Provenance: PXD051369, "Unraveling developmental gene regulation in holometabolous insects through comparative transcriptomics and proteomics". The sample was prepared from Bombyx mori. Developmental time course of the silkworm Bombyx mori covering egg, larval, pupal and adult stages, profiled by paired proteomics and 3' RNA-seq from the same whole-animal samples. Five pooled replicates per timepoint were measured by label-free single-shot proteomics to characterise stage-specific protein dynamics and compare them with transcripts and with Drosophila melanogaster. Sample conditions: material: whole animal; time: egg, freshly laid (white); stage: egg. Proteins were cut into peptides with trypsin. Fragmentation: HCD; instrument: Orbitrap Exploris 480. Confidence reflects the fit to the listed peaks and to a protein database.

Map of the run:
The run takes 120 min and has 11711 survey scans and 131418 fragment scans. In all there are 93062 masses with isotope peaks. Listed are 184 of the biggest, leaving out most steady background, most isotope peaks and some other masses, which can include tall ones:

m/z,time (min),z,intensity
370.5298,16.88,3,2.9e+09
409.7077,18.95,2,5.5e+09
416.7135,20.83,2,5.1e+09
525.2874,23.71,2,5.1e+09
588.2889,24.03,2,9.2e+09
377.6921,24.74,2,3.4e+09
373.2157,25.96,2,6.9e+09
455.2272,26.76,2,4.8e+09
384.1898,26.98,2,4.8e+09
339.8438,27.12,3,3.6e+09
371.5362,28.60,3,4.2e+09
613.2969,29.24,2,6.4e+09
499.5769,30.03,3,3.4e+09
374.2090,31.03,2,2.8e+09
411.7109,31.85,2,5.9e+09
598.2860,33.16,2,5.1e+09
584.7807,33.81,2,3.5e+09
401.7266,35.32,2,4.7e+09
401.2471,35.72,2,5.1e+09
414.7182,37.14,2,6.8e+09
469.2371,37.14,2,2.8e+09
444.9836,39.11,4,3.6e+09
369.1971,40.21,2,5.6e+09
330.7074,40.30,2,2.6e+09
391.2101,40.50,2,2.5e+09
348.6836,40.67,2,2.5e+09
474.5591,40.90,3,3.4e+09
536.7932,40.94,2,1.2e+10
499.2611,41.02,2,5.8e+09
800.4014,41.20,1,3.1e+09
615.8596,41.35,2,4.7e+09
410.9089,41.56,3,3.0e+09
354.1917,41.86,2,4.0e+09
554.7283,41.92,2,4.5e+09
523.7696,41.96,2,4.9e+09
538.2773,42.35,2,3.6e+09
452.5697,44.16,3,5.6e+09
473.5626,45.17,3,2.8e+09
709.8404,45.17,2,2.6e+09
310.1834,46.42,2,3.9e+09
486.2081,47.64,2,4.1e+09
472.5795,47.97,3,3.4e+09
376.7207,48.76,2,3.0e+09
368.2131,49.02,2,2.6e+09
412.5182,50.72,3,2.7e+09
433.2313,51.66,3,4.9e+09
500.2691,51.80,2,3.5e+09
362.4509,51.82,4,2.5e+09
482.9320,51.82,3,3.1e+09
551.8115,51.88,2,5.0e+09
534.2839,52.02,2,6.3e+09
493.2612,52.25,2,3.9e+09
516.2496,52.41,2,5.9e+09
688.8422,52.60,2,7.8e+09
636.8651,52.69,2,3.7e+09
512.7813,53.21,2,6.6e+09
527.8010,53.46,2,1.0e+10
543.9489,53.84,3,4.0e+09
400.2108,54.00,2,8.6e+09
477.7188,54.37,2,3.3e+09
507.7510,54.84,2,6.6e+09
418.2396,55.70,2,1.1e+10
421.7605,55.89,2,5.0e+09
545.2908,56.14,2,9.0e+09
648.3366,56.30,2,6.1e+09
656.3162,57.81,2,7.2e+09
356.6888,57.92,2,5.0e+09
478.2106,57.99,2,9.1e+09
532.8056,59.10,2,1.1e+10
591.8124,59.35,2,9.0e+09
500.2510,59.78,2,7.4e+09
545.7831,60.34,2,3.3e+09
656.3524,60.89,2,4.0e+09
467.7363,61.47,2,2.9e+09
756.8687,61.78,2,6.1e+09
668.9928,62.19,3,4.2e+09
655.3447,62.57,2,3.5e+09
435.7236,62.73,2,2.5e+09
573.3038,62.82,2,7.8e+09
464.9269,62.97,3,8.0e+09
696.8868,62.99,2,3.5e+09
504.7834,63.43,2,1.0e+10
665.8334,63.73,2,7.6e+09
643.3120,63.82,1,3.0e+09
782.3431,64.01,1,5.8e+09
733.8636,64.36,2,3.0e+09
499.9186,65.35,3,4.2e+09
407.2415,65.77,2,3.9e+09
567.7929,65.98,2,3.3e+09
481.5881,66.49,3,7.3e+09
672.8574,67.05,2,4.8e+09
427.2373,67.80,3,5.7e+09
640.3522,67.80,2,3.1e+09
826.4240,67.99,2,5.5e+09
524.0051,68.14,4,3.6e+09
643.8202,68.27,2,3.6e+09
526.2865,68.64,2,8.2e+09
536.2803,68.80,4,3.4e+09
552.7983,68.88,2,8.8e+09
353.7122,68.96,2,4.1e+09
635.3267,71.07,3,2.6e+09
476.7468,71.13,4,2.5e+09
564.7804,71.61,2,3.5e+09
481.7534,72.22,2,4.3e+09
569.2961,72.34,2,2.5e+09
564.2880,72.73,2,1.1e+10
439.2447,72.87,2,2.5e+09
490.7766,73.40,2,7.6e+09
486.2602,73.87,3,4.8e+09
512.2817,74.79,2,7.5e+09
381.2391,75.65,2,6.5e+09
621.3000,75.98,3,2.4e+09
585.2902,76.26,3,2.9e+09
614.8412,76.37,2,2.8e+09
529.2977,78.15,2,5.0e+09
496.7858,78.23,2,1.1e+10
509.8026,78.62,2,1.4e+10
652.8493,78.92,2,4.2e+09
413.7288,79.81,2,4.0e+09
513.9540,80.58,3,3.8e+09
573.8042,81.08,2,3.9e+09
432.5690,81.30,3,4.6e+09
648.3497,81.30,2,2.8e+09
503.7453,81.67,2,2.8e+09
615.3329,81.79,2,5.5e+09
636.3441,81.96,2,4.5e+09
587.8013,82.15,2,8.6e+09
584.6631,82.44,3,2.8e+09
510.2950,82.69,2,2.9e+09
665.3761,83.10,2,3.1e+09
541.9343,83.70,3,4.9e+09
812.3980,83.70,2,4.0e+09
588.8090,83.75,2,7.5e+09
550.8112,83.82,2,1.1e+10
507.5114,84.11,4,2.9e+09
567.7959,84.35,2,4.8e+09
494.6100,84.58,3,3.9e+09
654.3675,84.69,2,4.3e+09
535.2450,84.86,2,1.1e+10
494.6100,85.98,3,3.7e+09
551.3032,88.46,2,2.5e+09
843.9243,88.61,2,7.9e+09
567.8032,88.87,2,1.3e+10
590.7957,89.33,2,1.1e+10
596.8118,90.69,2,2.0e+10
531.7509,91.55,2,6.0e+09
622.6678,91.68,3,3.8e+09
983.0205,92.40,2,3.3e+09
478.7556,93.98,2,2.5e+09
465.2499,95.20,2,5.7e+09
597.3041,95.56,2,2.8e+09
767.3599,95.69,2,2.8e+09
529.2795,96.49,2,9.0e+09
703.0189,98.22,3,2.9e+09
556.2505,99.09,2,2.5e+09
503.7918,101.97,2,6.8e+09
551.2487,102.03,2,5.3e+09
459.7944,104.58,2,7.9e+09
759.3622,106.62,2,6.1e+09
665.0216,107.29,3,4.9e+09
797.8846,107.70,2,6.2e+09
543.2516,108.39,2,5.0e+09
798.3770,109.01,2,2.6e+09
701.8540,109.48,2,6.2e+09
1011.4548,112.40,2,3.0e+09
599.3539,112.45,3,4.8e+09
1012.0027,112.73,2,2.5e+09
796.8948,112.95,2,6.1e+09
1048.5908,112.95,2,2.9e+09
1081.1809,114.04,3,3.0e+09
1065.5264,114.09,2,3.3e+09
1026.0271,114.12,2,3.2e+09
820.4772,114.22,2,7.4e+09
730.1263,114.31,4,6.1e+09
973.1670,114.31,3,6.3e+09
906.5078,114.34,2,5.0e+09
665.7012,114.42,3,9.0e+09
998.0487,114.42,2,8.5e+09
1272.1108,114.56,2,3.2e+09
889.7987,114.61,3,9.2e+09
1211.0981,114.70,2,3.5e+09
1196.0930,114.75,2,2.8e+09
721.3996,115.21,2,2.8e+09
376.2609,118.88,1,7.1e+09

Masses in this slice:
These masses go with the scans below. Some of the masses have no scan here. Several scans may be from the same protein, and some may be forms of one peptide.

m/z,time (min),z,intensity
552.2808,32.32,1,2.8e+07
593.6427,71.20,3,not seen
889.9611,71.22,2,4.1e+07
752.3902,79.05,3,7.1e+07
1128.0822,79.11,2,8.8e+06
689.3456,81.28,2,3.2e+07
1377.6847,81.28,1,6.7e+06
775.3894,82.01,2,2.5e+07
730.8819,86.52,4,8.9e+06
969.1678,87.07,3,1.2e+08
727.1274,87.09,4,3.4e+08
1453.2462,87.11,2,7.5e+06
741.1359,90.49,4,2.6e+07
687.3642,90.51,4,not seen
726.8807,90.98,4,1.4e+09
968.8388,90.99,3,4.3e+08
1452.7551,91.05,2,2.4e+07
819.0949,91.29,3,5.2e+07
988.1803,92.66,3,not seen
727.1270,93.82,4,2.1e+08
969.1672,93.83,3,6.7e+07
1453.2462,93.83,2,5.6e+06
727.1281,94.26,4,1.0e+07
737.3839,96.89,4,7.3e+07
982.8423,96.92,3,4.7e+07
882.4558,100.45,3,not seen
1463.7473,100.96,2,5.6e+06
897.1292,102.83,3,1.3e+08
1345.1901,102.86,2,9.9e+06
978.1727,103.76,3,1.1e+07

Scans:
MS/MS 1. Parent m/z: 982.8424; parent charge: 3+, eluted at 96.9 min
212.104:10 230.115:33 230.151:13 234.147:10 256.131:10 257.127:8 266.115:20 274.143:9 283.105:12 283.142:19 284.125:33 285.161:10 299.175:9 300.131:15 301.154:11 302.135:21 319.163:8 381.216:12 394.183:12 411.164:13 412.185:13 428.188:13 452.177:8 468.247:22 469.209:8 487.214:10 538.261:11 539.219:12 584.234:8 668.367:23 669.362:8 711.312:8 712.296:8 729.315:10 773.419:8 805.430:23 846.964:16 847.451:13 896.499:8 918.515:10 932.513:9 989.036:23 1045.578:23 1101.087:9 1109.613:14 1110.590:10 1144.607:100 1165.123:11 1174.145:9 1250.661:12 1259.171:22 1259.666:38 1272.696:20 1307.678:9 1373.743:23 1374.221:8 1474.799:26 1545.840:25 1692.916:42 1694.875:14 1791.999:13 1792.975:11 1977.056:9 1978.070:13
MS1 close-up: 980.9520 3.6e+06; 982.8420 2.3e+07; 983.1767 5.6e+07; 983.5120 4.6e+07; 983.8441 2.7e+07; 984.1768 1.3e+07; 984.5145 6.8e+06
Peak identities: y10 = 1144.607, y15 = 1692.916, y23++ isotope = 1259.666, internal TQ = 230.115, b3-H2O = 284.125, y13 = 1474.799, y14 = 1545.840, y7 = 805.430, y19++ = 1045.578, y18++ = 989.036, y6 = 668.367, y12 = 1373.743, y23++ = 1259.171, y4 = 468.247, b3 = 302.135, y11 = 1272.696, internal ATQ-H2O = 283.142, y15++ = 846.964, internal QGN = 300.131, y20++ = 1109.613, b4-H2O = 412.185, y18 isotope = 1978.070, y16 = 1791.999, internal TK = 230.151, y3 = 381.216, y23-NH3++ = 1250.661, y21-NH3++ = 1165.123, internal ATQ = 301.154, y2 = 234.147, y8 = 918.515, b7 = 729.315, b5 = 487.214, internal TQ-H2O = 212.104, internal NAV = 285.161, y20-NH3++ = 1101.087, a3 = 274.143, internal INA = 299.175, y18 = 1977.056, internal QQ = 257.127, y14++ = 773.419, b5-H2O = 469.209, b7-H2O = 711.312, y16++ = 896.499, b6-NH3 = 584.234, b7-NH3 = 712.296
Leading candidate: [+42.0106]-SATQGNQQINAVFATTKPEIHSLSFSK (prob. 85%)
Source protein: Vitellogenin (VG, Q27309)

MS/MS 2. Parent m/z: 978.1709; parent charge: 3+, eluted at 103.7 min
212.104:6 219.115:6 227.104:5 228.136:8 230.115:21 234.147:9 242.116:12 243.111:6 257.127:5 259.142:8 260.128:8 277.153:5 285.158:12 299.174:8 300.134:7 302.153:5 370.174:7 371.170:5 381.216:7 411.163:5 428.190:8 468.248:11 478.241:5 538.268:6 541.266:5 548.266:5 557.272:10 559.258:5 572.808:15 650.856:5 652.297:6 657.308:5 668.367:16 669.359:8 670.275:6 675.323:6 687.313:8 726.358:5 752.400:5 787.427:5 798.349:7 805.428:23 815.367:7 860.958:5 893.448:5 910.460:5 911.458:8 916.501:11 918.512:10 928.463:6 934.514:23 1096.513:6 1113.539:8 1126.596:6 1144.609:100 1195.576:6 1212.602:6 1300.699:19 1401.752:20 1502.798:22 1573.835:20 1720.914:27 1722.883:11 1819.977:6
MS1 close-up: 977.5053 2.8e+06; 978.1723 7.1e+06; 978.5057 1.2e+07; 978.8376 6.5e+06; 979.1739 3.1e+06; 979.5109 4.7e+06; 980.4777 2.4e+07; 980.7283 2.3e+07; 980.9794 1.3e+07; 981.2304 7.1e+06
Relative to scan 1, the neutral mass is about 14.01 Da lighter. Recurring here: scan 1's y2, y3, y4, y6, y7, y8 and y10.
Peak identities: y10 = 1144.609, y15 = 1720.914, y7 = 805.428, y13 = 1502.798, internal TQ = 230.115, y12 = 1401.752, y14 = 1573.835, y11 = 1300.699, y6 = 668.367, y10++ = 572.808, internal NAV = 285.158, b3-H2O = 242.116, y4 = 468.248, y8 = 918.512, y2 = 234.147, b11 = 1113.539, internal QGNQ = 428.190, b7 = 687.313, internal IN = 228.136, internal INA = 299.174, b3 = 260.128, b4-H2O = 370.174, internal QGN = 300.134, b8-NH3 = 798.349, b8 = 815.367, y3 = 381.216, internal TQ-H2O = 212.104, internal FA = 219.115, internal NQ = 243.111, y16 = 1819.977, y10-H2O = 1126.596, b11-NH3 = 1096.513, b12 = 1212.602, b9 = 928.463, b12-NH3 = 1195.576, internal PE = 227.104, y15++ = 860.958, y14++ = 787.427, y11++ = 650.856, internal NQQ = 371.170, internal QQ = 257.127
Leading candidate: SATQGNQQINAVFATTK[+27.9949]PEIHSLSFSK (prob. 90%)
Source protein: Vitellogenin (VG, Q27309)

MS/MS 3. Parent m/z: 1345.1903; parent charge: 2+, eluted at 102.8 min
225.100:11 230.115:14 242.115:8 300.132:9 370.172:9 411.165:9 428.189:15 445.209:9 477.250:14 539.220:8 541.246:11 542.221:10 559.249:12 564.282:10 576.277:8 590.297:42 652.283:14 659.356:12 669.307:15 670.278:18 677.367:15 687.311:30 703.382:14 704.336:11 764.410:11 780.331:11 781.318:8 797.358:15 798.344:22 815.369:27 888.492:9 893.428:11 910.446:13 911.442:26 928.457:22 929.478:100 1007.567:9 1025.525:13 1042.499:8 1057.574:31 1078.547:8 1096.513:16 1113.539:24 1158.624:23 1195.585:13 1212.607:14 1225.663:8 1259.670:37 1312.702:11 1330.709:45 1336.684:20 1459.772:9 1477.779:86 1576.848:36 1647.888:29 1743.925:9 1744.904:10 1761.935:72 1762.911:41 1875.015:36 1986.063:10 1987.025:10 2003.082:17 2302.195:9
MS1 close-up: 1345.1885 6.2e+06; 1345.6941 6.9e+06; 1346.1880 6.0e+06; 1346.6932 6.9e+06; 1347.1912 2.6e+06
Relative to scan 2, this peptide measures about 243.12 Da lighter. Shared peaks include that scan's b7, b8, b9, b11 and b12. Shifted by that mass: scan 2's y11 to 1057.574 (y9 here), y12 to 1158.624 (y10 here), y13 to 1259.670 (y11 here), y14 to 1330.709 (y12 here), y15 to 1477.779 (y13 here).
Peak identities: y8 = 929.478, y13 = 1477.779, y16 = 1761.935, y12 = 1330.709, y5 = 590.297, y11 = 1259.670, y14 = 1576.848, y17 = 1875.015, y9 = 1057.574, b7 = 687.311, y15 = 1647.888, b8 = 815.369, b11 = 1113.539, y10 = 1158.624, b8-NH3 = 798.344, b9 = 928.457, p-NH3++ = 1336.684, b7-NH3 = 670.278, y18 = 2003.082, b11-NH3 = 1096.513, internal PEIHSL = 677.367, internal QGNQ = 428.189, b8-H2O = 797.358, b12 = 1212.607, y6 = 703.382, internal TQ = 230.115, internal PEIH = 477.250, b9-H2O = 910.446, b12-NH3 = 1195.585, b6 = 559.249, internal HS = 225.100, y12-H2O = 1312.702, b6-NH3 = 542.221, internal PEIHS = 564.282, y16-NH3 = 1744.904, y18-NH3 = 1986.063, b5 = 445.209, internal QGN = 300.132, y21 = 2302.195, b4-H2O = 370.172, y13-H2O = 1459.772, y16-H2O = 1743.925, b10 = 1042.499, b3-H2O = 242.115
Leading candidate: SATQGNQQINAVFATTKPEIHSLSF (prob. 99%)
Source protein: Vitellogenin (VG, Q27309)

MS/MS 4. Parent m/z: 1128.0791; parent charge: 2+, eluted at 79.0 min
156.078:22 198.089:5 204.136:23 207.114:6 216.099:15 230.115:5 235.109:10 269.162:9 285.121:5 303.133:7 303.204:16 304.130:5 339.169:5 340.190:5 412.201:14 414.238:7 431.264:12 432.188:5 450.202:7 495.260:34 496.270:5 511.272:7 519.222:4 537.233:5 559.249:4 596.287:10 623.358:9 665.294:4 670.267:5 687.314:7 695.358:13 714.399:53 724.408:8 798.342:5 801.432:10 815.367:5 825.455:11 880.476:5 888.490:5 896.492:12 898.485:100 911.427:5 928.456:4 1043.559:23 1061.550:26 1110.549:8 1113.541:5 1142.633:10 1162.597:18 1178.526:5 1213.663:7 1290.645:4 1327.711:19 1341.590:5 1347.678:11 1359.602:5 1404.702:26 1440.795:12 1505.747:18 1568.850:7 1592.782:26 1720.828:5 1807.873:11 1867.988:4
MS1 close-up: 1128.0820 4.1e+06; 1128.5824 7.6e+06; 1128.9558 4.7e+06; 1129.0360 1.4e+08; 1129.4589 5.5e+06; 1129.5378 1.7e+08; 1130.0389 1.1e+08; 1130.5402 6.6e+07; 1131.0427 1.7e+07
Compared with scan 3, the neutral mass is about 434.22 Da lighter. The peaks in common include that scan's b6, b7, b8, b9 and b11. Moved by the same mass: that scan's y5 to 156.078 (y1 here), y6 to 269.162 (y2 here), y8 to 495.260 (y4 here), y9 to 623.358 (y5 here), y10 to 724.408 (y6 here).
Peak identities: y4 = 495.260, y9 = 1043.559, y1 = 156.078, y12 = 1327.711, y8 = 896.492, y13 = 1440.795, y7 = 825.455, y10 = 1142.633, y5 = 623.358, y2 = 269.162, y6 = 724.408, y11 = 1213.663, b7 = 687.314, y14 = 1568.850, internal PEI = 340.190, b8 = 815.367, b8-NH3 = 798.342, b9-NH3 = 911.427, b11 = 1113.541, b6 = 559.249, y17 = 1867.988, b9 = 928.456
Leading candidate: SATQGNQQINAVFATTKPEIH (prob. 99%)
Source protein: Vitellogenin (VG, Q27309)

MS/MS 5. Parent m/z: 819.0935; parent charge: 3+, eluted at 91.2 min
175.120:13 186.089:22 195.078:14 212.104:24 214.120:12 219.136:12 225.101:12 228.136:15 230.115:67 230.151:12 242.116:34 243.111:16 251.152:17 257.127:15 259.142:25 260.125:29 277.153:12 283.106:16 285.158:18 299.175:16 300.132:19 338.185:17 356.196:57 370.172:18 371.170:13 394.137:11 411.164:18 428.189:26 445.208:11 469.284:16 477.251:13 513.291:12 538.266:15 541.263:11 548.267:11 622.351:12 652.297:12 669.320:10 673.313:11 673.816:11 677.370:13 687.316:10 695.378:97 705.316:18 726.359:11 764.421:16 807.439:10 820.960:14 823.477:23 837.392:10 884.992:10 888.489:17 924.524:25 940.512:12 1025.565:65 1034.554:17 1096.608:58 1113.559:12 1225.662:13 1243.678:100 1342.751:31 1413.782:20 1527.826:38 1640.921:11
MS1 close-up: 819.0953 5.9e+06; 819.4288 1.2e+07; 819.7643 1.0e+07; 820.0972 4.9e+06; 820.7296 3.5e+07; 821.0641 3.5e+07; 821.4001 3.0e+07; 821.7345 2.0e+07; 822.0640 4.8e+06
Relative to scan 4, the neutral mass is about 200.12 Da heavier. Recurring here: that scan's b7. Moved by the same mass: that scan's y1 to 356.196 (y3 here), y2 to 469.284 (y4 here), y4 to 695.378 (y6 here), y5 to 823.477 (y7 here), y6 to 924.524 (y8 here).
Peak identities: y11 = 1243.678, y6 = 695.378, internal TQ = 230.115, y9 = 1025.565, y10 = 1096.608, y3 = 356.196, y14 = 1527.826, b3-H2O = 242.116, y12 = 1342.751, b3 = 260.125, y8 = 924.524, internal TQ-H2O = 212.104, y7 = 823.477, internal QG = 186.089, y13 = 1413.782, internal QGN = 300.132, b4-H2O = 370.172, internal NAV = 285.158, y3-H2O = 338.185, y19++ = 1034.554, internal IH = 251.152, y4 = 469.284, internal NQ = 243.111, internal INA = 299.175, y14++ = 764.421, internal QQ = 257.127, internal IN = 228.136, y15++ = 820.960, y6-H2O = 677.370, internal PEIH = 477.251, internal NQQ = 371.170, y11-H2O = 1225.662, y17-NH3++ = 940.512, y2 = 219.136, internal TK = 230.151, internal HS = 225.101, y11++ = 622.351, y9++ = 513.291, y15 = 1640.921, b5 = 445.208, y16++ = 884.992, b7 = 687.316
Leading candidate: SATQGNQQINAVFATTKPEIHSL (prob. 99%)
Source protein: Vitellogenin (VG, Q27309)

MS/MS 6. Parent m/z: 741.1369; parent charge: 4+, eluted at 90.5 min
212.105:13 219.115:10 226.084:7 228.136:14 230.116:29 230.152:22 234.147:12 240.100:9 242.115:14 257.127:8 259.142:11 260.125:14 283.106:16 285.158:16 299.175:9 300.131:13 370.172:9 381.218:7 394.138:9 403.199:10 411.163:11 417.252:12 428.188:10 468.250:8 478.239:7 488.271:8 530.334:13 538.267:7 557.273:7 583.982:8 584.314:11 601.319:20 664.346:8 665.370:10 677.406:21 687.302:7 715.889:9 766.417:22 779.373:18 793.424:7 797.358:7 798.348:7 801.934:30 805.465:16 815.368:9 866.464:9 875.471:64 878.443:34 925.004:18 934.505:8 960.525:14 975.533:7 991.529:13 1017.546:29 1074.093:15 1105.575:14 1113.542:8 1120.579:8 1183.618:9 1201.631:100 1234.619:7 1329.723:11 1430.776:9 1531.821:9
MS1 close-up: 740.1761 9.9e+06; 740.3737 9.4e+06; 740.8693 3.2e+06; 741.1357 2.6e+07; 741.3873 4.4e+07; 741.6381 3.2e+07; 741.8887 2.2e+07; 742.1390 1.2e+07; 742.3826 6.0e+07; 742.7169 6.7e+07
Relative to scan 1, the neutral mass is about 15.01 Da heavier. The peaks in common include that scan's y2, y3 and y4.
Peak identities: y10 = 1201.631, y15++ = 875.471, y14++ = 801.934, internal TQ = 230.116, y18++ = 1017.546, internal TK = 230.152, y13++ = 766.417, y10++ = 601.319, y16++ = 925.004, internal NAV = 285.158, y19++ = 1074.093, b3-H2O = 242.115, internal IN = 228.136, b3 = 260.125, y17++ = 960.525, internal TQ-H2O = 212.105, internal QGN = 300.131, y2 = 234.147, y15+++ isotope = 584.314, y11 = 1329.723, y11++ = 665.370, internal FA = 219.115, b8 = 815.368, y13 = 1531.821, internal INA = 299.175, b4-H2O = 370.172, y15-H2O++ = 866.464, y12 = 1430.776, y12++ = 715.889, y10-H2O = 1183.618, y8++ = 488.271, y4 = 468.250, internal QQ = 257.127, y15+++ = 583.982, b11 = 1113.542, b8-H2O = 797.358, y14-NH3++ = 793.424, y8 = 975.533, b8-NH3 = 798.348, y3 = 381.218
Leading candidate: SATQGNQQINAVFATTKPEIH[+57.0215]SLSFSK (prob. 70%)
Source protein: Vitellogenin (VG, Q27309), if the peptide is right

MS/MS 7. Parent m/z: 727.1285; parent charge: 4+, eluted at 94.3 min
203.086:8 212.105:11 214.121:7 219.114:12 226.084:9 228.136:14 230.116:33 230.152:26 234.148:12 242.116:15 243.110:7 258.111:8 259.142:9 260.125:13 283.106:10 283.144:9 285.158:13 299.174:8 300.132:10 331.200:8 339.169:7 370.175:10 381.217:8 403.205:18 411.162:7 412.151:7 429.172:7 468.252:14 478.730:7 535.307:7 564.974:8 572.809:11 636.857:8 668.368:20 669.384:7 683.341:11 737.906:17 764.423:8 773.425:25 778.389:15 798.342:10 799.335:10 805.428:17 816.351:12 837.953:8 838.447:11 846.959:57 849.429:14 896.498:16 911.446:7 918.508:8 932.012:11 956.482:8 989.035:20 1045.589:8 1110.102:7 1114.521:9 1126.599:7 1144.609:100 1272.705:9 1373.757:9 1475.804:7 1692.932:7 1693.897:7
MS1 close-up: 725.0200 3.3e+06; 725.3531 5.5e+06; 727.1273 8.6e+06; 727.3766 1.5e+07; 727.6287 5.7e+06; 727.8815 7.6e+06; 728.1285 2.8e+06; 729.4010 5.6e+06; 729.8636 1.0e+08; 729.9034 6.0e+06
Peak identities: y10 = 1144.609, y15++ = 846.959, internal TQ = 230.116, internal TK = 230.152, y14++ = 773.425, y6 = 668.368, y18++ = 989.035, y13++ = 737.906, y7 = 805.428, y16++ = 896.498, b3-H2O = 242.116, y4 = 468.252, internal IN = 228.136, b3 = 260.125, internal NAV = 285.158, y2 = 234.148, internal FA = 219.114, b8 = 816.351, internal TQ-H2O = 212.105, y15-NH3++ = 838.447, y10++ = 572.809, y17++ = 932.012, b8-H2O = 798.342, b8-NH3 = 799.335, b4-H2O = 370.175, y12 = 1373.757, y11 = 1272.705, b11 = 1114.521, y3 = 381.217, y8 = 918.508, y11++ = 636.857, y15+++ = 564.974, internal INA = 299.174, y15-H2O++ = 837.953, y14-H2O++ = 764.423, internal TTK = 331.200, y10-H2O = 1126.599
Leading candidate: SATQGN[+0.9840]QQINAVFATTKPEIHSLSFSK (prob. 45%) or SATQGNQQ[+0.9840]INAVFATTKPEIHSLSFSK (prob. 45%) or SATQGNQ[+0.9840]QINAVFATTKPEIHSLSFSK (prob. 5%)
The site of the modification is ambiguous.
Source protein: Vitellogenin (VG, Q27309)

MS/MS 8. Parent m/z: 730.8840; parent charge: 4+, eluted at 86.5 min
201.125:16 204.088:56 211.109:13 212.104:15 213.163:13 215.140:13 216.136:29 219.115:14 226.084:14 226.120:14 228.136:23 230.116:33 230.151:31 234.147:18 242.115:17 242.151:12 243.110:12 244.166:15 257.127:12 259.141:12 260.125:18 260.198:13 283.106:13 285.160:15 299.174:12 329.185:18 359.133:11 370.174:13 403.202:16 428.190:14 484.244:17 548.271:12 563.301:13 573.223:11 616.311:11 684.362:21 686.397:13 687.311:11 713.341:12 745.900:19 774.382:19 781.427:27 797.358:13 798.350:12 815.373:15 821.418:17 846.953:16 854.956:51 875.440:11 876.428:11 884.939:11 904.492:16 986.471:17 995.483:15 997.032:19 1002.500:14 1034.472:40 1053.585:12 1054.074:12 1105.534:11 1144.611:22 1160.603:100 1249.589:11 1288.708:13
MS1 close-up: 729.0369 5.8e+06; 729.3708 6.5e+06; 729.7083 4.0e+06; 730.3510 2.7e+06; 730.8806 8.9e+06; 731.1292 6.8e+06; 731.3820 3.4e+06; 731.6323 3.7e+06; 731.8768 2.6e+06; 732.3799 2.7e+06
Peak identities: -
Leading candidate: no peptide assigned

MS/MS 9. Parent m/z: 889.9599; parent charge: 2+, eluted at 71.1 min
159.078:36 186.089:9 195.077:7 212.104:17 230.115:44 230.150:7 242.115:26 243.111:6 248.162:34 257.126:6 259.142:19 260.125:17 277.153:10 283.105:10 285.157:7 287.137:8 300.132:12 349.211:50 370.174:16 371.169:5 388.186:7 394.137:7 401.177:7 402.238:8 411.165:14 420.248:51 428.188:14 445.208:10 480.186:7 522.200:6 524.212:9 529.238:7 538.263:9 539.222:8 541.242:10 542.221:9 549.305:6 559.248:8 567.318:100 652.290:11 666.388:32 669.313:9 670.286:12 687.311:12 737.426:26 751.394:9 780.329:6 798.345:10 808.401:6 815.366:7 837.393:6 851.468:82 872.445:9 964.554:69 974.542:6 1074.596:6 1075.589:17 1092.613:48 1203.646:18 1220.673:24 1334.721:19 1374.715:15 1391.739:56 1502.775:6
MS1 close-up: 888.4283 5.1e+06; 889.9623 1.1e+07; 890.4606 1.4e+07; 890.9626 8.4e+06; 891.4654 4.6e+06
Compared with scan 4, the neutral mass is about 476.24 Da lighter. Shared peaks include scan 4's b6, b7 and b8. Moved by the same mass: scan 4's y6 to 248.162 (y2 here), y7 to 349.211 (y3 here), y8 to 420.248 (y4 here), y9 to 567.318 (y5 here), y10 to 666.388 (y6 here).
Peak identities: y5 = 567.318, y8 = 851.468, y9 = 964.554, y13 = 1391.739, y4 = 420.248, y3 = 349.211, y10 = 1092.613, internal TQ = 230.115, b2 = 159.078, y2 = 248.162, y6 = 666.388, y7 = 737.426, b3-H2O = 242.115, y11 = 1220.673, y12 = 1334.721, y11-NH3 = 1203.646, y10-NH3 = 1075.589, internal TQ-H2O = 212.104, b3 = 260.125, b4-H2O = 370.174, y13-NH3 = 1374.715, internal QGN = 300.132, b7-NH3 = 670.286, b7 = 687.311, b5 = 445.208, b6-H2O = 541.242, b8-NH3 = 798.345, y14-H2O++ = 751.394, b6-NH3 = 542.221, internal QG = 186.089, internal TQG = 287.137, b6 = 559.248, y4-H2O = 402.238, y2-H2O = 230.150, internal NAV = 285.157, b4 = 388.186, b8 = 815.366, y14-NH3 = 1502.775, internal NQ = 243.111, y5-H2O = 549.305, internal QQ = 257.126, y10-H2O = 1074.596, internal NQQ = 371.169
Leading candidate: SATQGNQQINAVFATTK (prob. 99%)
Source protein: Vitellogenin (VG, Q27309)

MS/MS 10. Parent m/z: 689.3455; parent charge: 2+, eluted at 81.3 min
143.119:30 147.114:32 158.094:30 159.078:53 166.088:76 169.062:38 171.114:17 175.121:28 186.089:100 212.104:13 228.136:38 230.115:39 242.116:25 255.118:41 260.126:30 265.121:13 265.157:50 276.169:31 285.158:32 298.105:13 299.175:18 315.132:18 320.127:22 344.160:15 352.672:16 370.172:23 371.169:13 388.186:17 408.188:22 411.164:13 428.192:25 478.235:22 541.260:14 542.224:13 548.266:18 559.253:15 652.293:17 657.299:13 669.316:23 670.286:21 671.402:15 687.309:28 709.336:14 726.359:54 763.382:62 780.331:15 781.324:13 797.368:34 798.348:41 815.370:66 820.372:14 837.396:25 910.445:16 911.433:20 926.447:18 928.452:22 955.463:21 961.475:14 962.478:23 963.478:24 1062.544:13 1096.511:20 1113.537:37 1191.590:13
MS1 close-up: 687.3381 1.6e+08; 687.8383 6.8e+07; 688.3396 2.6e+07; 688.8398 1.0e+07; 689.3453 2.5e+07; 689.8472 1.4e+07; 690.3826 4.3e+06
Against scan 9, this peptide measures about 401.23 Da lighter. Recurring here: scan 9's b2, b3, b4, b6, b7 and b8. Shifted by that mass: that scan's y5 to 166.088 (y1 here), y6 to 265.157 (y2 here).
Peak identities: y1 = 166.088, b8 = 815.370, b2 = 159.078, y2 = 265.157, b8-NH3 = 798.348, b11 = 1113.537, internal NAV = 285.158, b3 = 260.126, b7 = 687.309, b3-H2O = 242.116, internal QGNQ = 428.192, b4-H2O = 370.172, b9 = 928.452, b7-NH3 = 670.286, b9-NH3 = 911.433, b11-NH3 = 1096.511, internal INA = 299.175, b4 = 388.186, b9-H2O = 910.445, b6 = 559.253, b6-NH3 = 542.224, internal NQQ = 371.169
Leading candidate: SATQGNQQINAVF (prob. 99%)
Source protein: Vitellogenin (VG, Q27309)

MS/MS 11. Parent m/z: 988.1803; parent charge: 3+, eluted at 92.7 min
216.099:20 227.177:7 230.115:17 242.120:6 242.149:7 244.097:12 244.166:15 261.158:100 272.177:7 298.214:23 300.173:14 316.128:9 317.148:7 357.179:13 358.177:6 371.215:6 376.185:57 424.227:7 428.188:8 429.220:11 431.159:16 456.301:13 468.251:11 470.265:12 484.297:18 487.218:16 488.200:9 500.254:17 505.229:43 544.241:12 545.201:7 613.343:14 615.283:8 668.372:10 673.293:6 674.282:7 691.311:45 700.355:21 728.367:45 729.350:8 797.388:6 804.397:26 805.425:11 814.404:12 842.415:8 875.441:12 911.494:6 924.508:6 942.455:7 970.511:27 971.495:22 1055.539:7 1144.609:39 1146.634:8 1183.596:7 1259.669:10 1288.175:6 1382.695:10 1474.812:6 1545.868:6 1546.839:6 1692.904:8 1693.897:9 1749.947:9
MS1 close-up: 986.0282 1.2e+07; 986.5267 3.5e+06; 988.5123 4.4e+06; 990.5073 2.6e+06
Peak identities: -
Leading candidate: unidentified

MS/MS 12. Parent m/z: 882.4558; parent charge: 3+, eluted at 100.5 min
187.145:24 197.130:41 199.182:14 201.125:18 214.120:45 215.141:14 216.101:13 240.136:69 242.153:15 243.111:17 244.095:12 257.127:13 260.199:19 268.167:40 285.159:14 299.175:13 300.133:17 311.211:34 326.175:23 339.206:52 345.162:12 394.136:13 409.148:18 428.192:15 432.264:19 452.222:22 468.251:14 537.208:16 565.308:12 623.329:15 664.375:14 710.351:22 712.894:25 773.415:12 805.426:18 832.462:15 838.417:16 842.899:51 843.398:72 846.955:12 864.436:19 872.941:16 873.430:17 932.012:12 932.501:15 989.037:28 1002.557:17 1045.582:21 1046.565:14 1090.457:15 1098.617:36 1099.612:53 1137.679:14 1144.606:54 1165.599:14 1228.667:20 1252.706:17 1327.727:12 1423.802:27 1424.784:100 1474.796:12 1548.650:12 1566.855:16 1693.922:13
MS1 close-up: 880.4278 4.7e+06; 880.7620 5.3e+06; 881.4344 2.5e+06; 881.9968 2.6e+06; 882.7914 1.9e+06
Against scan 2, this peptide measures about 287.15 Da lighter. Recurring here: scan 2's y4, y7 and y10.
Peak identities: y10 = 1144.606, y18++ = 989.037, y6-NH3++ = 326.175, y19++ = 1045.582, b16++ = 864.436, y7 = 805.426, b3 = 300.133, b4 = 428.192, y4 = 468.251, y15++ = 846.955, y17++ = 932.012, y13 = 1474.796, y14++ = 773.415
Leading candidate: QGNQQINAVFATTKPEIHSLSFSK (prob. 90%)
Source protein: Vitellogenin (VG, Q27309)

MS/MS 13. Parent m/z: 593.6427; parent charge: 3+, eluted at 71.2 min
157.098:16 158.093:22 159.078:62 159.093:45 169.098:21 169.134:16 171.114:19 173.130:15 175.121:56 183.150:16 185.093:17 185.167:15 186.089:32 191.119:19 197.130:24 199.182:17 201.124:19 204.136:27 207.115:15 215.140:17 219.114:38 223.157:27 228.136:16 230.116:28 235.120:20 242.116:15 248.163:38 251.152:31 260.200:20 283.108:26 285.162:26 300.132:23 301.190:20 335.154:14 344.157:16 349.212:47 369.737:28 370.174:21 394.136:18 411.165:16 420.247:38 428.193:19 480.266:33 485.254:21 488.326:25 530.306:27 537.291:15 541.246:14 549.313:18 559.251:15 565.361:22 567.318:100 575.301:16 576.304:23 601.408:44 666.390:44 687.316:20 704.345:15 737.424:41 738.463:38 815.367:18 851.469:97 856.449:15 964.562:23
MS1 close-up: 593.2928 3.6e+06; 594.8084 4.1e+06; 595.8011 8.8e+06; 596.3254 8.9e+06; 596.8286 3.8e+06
Same neutral mass as scan 9, in a different charge state and at about the same time. Shared peaks include scan 9's y2, y3, y4, y5, y6, y7, y8 and y9.
Peak identities: y5 = 567.318, y8 = 851.469, b2 = 159.078, y3 = 349.212, y6 = 666.390, y7 = 737.424, y4 = 420.247, y2 = 248.163, internal QGN = 300.132, y9 = 964.562, b4-H2O = 370.174, b7 = 687.316, internal QGNQ = 428.193, y5-H2O = 549.313, b8 = 815.367, b6 = 559.251, b3-H2O = 242.116, b6-H2O = 541.246
Leading candidate: SATQGNQQINAVFATTK (prob. 99%)
Source protein: Vitellogenin (VG, Q27309)

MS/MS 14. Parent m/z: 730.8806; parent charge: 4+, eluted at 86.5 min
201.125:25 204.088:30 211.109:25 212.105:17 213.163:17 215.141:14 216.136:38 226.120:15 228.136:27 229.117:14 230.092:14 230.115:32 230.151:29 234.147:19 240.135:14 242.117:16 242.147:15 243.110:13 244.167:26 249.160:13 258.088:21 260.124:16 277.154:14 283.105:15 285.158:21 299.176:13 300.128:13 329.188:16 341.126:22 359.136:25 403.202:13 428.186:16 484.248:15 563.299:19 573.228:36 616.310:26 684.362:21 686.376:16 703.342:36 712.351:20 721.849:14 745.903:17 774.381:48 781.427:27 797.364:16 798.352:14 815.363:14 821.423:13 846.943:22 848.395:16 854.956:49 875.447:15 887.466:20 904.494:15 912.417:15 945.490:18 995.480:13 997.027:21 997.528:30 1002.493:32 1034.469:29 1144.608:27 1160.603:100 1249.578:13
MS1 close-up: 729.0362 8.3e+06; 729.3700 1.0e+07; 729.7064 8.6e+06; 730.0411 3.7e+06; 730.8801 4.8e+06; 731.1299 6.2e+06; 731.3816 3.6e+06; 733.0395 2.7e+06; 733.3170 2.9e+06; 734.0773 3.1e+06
Peak identities: -
Leading candidate: no confident match

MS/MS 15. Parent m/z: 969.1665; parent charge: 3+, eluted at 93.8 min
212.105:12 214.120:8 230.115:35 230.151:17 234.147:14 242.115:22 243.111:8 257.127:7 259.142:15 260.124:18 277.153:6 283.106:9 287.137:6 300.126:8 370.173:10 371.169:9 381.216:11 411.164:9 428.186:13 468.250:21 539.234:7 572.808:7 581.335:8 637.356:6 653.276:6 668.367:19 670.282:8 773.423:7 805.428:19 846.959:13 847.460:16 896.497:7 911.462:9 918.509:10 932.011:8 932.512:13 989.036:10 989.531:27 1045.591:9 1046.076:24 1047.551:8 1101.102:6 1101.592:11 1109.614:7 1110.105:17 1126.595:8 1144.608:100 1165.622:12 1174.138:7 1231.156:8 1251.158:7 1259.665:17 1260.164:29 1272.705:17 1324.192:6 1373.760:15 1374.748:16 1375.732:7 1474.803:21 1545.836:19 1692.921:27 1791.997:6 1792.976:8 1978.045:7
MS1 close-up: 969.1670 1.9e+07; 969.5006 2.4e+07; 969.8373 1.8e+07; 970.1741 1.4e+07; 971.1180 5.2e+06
Compared with scan 2, this peptide measures about 27.01 Da lighter. Recurring here: scan 2's y2, y3, y4, y6, y7, y8, y10 and y10++.
Peak identities: y10 = 1144.608, internal TQ = 230.115, y23++ isotope = 1260.164, y15 = 1692.921, y18++ = 989.531, y19++ = 1046.076, b3-H2O = 242.115, y4 = 468.250, y13 = 1474.803, y7 = 805.428, y6 = 668.367, y14 = 1545.836, b3 = 260.124, y20++ = 1110.105, y11 = 1272.705, y23++ = 1259.665, internal TK = 230.151, y15++ isotope = 847.460, y12 = 1373.760, y2 = 234.147, y15++ = 846.959, y17++ isotope = 932.512, b5-NH3 = 428.186, y21-NH3++ = 1165.622, internal TQ-H2O = 212.105, y20-NH3++ = 1101.592, y3 = 381.216, y8 = 918.509, b4-H2O = 370.173, internal NQQ = 371.169, y22++ = 1231.156, y5 = 581.335, y17++ = 932.011, b7-NH3 = 670.282, y10-H2O = 1126.595, y9 = 1047.551, internal NQ = 243.111, y16++ = 896.497, y21++ = 1174.138, internal QQ = 257.127, y14++ = 773.423, y18 = 1978.045, y10++ = 572.808, y23-NH3++ = 1251.158, y16 = 1791.997, internal TQG = 287.137, y20-H2O++ = 1101.102
Leading candidate: SATQGNQQIN[+0.9840]AVFATTKPEIHSLSFSK (prob. 85%)
Source protein: Vitellogenin (VG, Q27309)

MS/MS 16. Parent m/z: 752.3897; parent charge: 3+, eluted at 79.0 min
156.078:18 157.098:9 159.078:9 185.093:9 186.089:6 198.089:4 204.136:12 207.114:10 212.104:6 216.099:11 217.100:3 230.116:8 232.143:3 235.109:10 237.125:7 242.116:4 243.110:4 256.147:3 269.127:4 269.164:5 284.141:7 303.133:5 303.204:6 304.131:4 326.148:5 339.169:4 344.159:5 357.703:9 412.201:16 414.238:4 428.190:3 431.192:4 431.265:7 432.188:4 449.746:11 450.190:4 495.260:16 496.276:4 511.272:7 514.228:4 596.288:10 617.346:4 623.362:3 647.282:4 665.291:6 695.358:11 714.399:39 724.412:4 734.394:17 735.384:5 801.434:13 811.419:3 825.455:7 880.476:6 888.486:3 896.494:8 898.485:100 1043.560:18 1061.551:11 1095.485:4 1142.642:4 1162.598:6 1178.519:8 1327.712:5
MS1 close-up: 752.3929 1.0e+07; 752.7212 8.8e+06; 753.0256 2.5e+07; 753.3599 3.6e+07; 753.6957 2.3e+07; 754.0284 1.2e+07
The same neutral mass as scan 4, in a different charge state and at about the same time. The peaks in common include scan 4's y4, y5, y6, y7, y8, y9, y10 and y12.
Peak identities: y1 = 156.078, y9 = 1043.560, y4 = 495.260, b2 = 159.078, y8 = 896.494, y7 = 825.455, y12 = 1327.712, y2 = 269.164, b3-H2O = 242.116, y6 = 724.412, y10 = 1142.642, y5 = 623.362
Leading candidate: SATQGNQQINAVFATTKPEIH (prob. 99%)
Source protein: Vitellogenin (VG, Q27309)

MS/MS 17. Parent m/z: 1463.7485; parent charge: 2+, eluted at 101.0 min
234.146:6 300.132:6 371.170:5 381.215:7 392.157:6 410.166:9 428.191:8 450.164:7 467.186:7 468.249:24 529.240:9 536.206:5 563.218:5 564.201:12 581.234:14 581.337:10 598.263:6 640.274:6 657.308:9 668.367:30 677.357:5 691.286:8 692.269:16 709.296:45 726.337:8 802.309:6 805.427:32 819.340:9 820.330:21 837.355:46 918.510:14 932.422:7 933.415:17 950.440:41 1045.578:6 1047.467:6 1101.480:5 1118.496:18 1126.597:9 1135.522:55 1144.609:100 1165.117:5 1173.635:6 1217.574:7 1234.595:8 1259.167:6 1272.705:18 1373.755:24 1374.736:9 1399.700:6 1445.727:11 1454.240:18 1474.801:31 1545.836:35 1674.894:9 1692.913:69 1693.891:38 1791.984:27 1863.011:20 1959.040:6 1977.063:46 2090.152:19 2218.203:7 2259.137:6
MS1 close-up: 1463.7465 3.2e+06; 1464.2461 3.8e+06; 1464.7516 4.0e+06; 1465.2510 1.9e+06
Peak identities: -
Leading candidate: none found

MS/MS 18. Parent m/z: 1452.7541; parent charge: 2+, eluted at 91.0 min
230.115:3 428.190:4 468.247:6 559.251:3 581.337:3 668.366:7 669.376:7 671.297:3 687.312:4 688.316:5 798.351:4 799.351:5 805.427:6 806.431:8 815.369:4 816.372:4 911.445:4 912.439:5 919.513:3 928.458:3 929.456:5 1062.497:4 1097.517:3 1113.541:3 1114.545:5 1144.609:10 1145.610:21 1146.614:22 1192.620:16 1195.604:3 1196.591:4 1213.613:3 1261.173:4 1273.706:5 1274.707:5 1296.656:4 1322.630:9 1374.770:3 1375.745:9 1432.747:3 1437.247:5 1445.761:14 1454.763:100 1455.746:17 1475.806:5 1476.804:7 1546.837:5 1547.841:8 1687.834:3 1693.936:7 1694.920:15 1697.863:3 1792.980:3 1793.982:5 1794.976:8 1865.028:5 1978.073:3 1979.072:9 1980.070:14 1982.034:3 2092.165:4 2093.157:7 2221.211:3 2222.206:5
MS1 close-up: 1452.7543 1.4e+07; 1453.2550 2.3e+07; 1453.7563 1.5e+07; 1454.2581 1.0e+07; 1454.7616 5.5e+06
Relative to scan 15, the neutral mass is about 0.98 Da lighter. Shared peaks include scan 15's y4, y5, y6, y7 and y10.
Peak identities: y10 = 1144.609, y6 = 668.366, y7 = 805.427, y4 = 468.247, b7 = 687.312, b8-NH3 = 798.351, b8 = 815.369, b9 = 928.458, b11 = 1113.541, y5 = 581.337, b6 = 559.251
Leading candidate: SATQGNQQINAVFATTKPEIHSLSFSK (prob. 90%)
Source protein: Vitellogenin (VG, Q27309)

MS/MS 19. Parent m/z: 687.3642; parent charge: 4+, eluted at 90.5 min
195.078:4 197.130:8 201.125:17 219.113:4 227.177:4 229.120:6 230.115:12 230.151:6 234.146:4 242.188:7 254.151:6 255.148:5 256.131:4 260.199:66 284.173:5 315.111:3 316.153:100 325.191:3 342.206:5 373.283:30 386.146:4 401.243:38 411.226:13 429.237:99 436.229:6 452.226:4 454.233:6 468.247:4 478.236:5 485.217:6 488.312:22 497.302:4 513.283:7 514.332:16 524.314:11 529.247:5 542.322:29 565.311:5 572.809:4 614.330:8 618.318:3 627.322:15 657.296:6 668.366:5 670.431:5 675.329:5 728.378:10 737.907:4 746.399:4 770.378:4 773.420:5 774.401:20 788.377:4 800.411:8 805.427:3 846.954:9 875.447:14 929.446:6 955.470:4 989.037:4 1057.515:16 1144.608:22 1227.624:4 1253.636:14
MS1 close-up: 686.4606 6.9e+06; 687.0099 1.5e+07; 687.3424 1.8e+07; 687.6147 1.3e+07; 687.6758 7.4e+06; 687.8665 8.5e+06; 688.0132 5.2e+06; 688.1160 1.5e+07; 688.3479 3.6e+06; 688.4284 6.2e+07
Against scan 12, this peptide measures about 101.08 Da heavier. The peaks in common include scan 12's y4, y7, y10, y14++, y15++ and y18++.
Peak identities: y10 = 1144.608, b2 = 230.115, y15++ = 846.954, b6 = 657.296, y14++ = 773.420, b5 = 529.247, y6 = 668.366, b7 = 770.378, y13++ = 737.907, b9 = 955.470, y18++ = 989.037, y2 = 234.146, y10++ = 572.809, y4 = 468.247, y7 = 805.427
Leading candidate: TQGNQQINAVFATTKPEIHSLSFSK (prob. 90%)
Source protein: Vitellogenin (VG, Q27309)

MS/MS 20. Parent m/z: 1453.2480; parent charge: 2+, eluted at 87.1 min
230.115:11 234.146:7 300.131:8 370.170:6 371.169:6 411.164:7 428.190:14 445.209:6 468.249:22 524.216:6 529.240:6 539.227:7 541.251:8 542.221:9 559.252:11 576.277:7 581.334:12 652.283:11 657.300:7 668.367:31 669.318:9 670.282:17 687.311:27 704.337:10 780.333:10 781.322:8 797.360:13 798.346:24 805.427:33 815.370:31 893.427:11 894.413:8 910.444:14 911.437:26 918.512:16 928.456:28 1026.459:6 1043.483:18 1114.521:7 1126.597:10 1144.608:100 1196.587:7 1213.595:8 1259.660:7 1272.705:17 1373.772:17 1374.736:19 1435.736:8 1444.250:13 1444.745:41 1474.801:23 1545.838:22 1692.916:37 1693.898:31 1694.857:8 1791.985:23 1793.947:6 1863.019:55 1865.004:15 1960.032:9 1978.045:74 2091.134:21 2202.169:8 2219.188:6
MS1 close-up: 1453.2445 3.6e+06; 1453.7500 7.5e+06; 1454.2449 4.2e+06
Same neutral mass as scan 15, in a different charge state, but 7 min earlier. Shared peaks include scan 15's y10, y11, y13, y14, y15, y16, y18 and y23++.
Peak identities: y10 = 1144.608, y18 = 1978.045, y17 = 1863.019, p-NH3++ = 1444.745, y15 = 1692.916, y7 = 805.427, y6 = 668.367, b8 = 815.370, b9 = 928.456, b7 = 687.311, b9-NH3 = 911.437, b8-NH3 = 798.346, y13 = 1474.801, y16 = 1791.985, y14 = 1545.838, y4 = 468.249, y19 = 2091.134, b10 = 1043.483, y11 = 1272.705, b7-NH3 = 670.282, y8 = 918.512, internal QGNQ = 428.190, b9-H2O = 910.444, p-H2O++ = 1444.250, b8-H2O = 797.360, y5 = 581.334, b6 = 559.252, internal TQ = 230.115, y10-H2O = 1126.597, y18-H2O = 1960.032, b6-NH3 = 542.221, internal QGN = 300.131, b12 = 1213.595, y20-NH3 = 2202.169, b11 = 1114.521, y23++ = 1259.660, y2 = 234.146, b10-NH3 = 1026.459, y20 = 2219.188, internal NQQ = 371.169, b5 = 445.209
Leading candidate: SATQGNQQIN[+0.9840]AVFATTKPEIHSLSFSK (prob. 99%)
Source protein: Vitellogenin (VG, Q27309)

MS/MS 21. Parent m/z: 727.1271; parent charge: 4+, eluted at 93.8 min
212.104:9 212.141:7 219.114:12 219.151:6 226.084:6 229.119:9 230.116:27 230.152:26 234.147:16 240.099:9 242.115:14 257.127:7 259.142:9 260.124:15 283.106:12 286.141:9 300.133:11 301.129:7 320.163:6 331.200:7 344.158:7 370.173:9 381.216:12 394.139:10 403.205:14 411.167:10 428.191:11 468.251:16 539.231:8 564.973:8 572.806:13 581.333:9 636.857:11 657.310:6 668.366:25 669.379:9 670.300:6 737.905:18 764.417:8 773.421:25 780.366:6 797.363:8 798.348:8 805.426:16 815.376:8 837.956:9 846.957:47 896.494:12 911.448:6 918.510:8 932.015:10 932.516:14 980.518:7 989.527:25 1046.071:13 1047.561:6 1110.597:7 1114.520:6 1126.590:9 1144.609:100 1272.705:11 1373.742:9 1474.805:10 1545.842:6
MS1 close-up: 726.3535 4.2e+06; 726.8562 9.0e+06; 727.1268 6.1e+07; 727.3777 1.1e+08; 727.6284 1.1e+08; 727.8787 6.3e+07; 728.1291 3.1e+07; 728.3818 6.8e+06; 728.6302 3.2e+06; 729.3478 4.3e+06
The same neutral mass as scan 15, in a different charge state and at about the same time. The peaks in common include scan 15's y13, y14, y14++, y15++, y16++, y17++, y18++ and y19++.
Peak identities: y10 = 1144.609, y15++ = 846.957, internal TQ = 230.116, internal TK = 230.152, y18++ = 989.527, y6 = 668.366, y14++ = 773.421, y13++ = 737.905, y2 = 234.147, y4 = 468.251, y7 = 805.426, b3 = 260.124, y17++ isotope = 932.516, b3-H2O = 242.115, y19++ = 1046.071, y10++ = 572.806, internal FA = 219.114, y16++ = 896.494, y3 = 381.216, internal QGN = 300.133, y11 = 1272.705, internal QGNQ = 428.191, y11++ = 636.857, y17++ = 932.015, y13 = 1474.805, y10-H2O = 1126.590, y5 = 581.333, internal IN[+0.9840] = 229.119, y15-H2O++ = 837.956, y12 = 1373.742, internal TQ-H2O = 212.104, b4-H2O = 370.173, internal N[+0.9840]AV = 286.141, y15+++ = 564.973, b8 = 815.376, y8 = 918.510, y14-H2O++ = 764.417, b8-NH3 = 798.348, b8-H2O = 797.363, internal TK-H2O = 212.141, y18-H2O++ = 980.518, internal QQ = 257.127, internal TTK = 331.200, y9 = 1047.561, internal FAT = 320.163, y14 = 1545.842, b11 = 1114.520
Leading candidate: SATQGNQQIN[+0.9840]AVFATTKPEIHSLSFSK (prob. 98%)
Source protein: Vitellogenin (VG, Q27309)

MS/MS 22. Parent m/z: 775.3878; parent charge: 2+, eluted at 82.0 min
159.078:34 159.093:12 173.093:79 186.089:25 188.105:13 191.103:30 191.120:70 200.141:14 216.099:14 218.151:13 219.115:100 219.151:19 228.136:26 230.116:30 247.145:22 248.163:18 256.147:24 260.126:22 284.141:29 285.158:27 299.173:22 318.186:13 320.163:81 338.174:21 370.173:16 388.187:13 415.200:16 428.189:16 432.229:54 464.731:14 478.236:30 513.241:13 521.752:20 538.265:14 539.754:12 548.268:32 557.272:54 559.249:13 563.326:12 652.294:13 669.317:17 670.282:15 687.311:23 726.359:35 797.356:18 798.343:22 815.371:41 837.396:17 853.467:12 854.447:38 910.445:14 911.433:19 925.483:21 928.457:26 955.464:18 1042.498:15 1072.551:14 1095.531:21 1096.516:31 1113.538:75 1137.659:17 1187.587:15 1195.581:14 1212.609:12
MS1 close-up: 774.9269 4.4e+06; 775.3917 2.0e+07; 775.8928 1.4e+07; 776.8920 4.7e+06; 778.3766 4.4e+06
Compared with scan 10, the neutral mass is about 172.08 Da heavier. Shared peaks include that scan's b2, b3, b4, b6, b7, b8, b9 and b11. Shifted by that mass: that scan's y1 to 338.174 (y3 here).
Peak identities: y3-H2O = 320.163, y2-H2O = 173.093, b11 = 1113.538, internal NAVF = 432.229, b8 = 815.371, b2 = 159.078, b11-NH3 = 1096.516, y2 = 191.103, internal NAV = 285.158, b9 = 928.457, b7 = 687.311, b8-NH3 = 798.343, internal INA = 299.173, b3 = 260.126, b11-H2O = 1095.531, y3 = 338.174, b9-NH3 = 911.433, b8-H2O = 797.356, b4-H2O = 370.173, internal QGNQ = 428.189, b7-NH3 = 670.282, b10 = 1042.498, b12-NH3 = 1195.581, b9-H2O = 910.445, b4 = 388.187, b6 = 559.249, internal AVF = 318.186, b12 = 1212.609
Leading candidate: SATQGNQQINAVFAT (prob. 99%)
Source protein: Vitellogenin (VG, Q27309)

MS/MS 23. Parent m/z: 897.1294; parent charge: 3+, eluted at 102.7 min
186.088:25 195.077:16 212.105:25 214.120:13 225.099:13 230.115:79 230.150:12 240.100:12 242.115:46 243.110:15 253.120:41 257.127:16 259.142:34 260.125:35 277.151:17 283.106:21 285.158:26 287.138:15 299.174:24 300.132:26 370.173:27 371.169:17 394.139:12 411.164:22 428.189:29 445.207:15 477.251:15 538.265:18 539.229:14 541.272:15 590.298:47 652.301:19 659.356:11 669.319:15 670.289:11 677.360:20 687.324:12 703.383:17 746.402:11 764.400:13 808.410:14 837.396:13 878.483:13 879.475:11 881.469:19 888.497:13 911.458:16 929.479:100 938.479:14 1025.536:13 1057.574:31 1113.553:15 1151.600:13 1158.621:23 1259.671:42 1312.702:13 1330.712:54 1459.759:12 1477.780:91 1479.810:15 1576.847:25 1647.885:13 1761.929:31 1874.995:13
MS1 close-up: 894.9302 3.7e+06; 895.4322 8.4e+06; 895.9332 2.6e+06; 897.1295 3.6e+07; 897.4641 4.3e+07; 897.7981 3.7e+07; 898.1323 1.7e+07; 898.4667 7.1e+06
The same neutral mass as scan 3, at another charge and at about the same time. Recurring here: scan 3's y9, y10, y11, y12, y13, y14, y15 and y16.
Peak identities: y8 = 929.479, y13 = 1477.780, internal TQ = 230.115, y12 = 1330.712, y5 = 590.298, b3-H2O = 242.115, y11 = 1259.671, y2 = 253.120, b3 = 260.125, y9 = 1057.574, y16 = 1761.929, internal QGNQ = 428.189, b4-H2O = 370.173, internal QGN = 300.132, internal NAV = 285.158, y14 = 1576.847, internal QG = 186.088, internal TQ-H2O = 212.105, internal INA = 299.174, y10 = 1158.621, y16++ = 881.469, y6 = 703.383, internal NQQ = 371.169, internal QQ = 257.127, internal PEIH = 477.251, internal NQ = 243.110, b5 = 445.207, internal TQG = 287.138, y15 = 1647.885, internal HS = 225.099, y12-H2O = 1312.702, y21++ = 1151.600, y13-H2O = 1459.759, internal TK = 230.150, b7-NH3 = 670.289
Leading candidate: SATQGNQQINAVFATTKPEIHSLSF (prob. 99%)
Source protein: Vitellogenin (VG, Q27309)

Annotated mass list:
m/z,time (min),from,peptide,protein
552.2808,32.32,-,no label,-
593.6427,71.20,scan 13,SATQGNQQINAVFATTK,VG
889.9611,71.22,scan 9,SATQGNQQINAVFATTK,VG
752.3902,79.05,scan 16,SATQGNQQINAVFATTKPEIH,VG
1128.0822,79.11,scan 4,SATQGNQQINAVFATTKPEIH,VG
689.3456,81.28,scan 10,SATQGNQQINAVF,VG
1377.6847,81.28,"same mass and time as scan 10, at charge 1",SATQGNQQINAVF,VG
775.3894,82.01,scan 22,SATQGNQQINAVFAT,VG
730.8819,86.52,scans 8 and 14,no label,-
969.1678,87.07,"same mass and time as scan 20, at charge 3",SATQGNQQIN[+0.9840]AVFATTKPEIHSLSFSK,VG
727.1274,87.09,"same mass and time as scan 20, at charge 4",SATQGNQQIN[+0.9840]AVFATTKPEIHSLSFSK,VG
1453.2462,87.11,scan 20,SATQGNQQIN[+0.9840]AVFATTKPEIHSLSFSK,VG
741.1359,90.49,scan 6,SATQGNQQINAVFATTKPEIH[+57.0215]SLSFSK (uncertain),"VG, if the peptide is right"
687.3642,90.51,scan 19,TQGNQQINAVFATTKPEIHSLSFSK,VG
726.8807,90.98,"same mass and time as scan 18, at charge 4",SATQGNQQINAVFATTKPEIHSLSFSK,VG
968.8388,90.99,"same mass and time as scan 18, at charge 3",SATQGNQQINAVFATTKPEIHSLSFSK,VG
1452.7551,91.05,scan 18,SATQGNQQINAVFATTKPEIHSLSFSK,VG
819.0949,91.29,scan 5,SATQGNQQINAVFATTKPEIHSL,VG
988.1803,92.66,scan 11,no label,-
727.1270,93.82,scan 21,SATQGNQQIN[+0.9840]AVFATTKPEIHSLSFSK,VG
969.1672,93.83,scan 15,SATQGNQQIN[+0.9840]AVFATTKPEIHSLSFSK,VG
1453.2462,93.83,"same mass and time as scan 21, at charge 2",SATQGNQQIN[+0.9840]AVFATTKPEIHSLSFSK,VG
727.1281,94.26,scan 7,SATQGN[+0.9840]QQINAVFATTKPEIHSLSFSK (site uncertain),VG
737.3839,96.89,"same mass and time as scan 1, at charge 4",[+42.0106]-SATQGNQQINAVFATTKPEIHSLSFSK,VG
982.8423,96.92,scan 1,[+42.0106]-SATQGNQQINAVFATTKPEIHSLSFSK,VG
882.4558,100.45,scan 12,QGNQQINAVFATTKPEIHSLSFSK,VG
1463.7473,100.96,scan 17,no label,-
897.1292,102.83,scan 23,SATQGNQQINAVFATTKPEIHSLSF,VG
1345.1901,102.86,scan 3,SATQGNQQINAVFATTKPEIHSLSF,VG
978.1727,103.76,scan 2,SATQGNQQINAVFATTK[+27.9949]PEIHSLSFSK,VG

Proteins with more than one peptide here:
- Scans 1, 2, 3, 4, 5, 7, 9, 10, 12, 13, 15, 16, 18, 19, 20, 21, 22 and 23: 9 peptides of Vitellogenin (VG, Q27309). These scans cover residues 1242-1268 of its 1782 residues. Scan 6 may belong here too.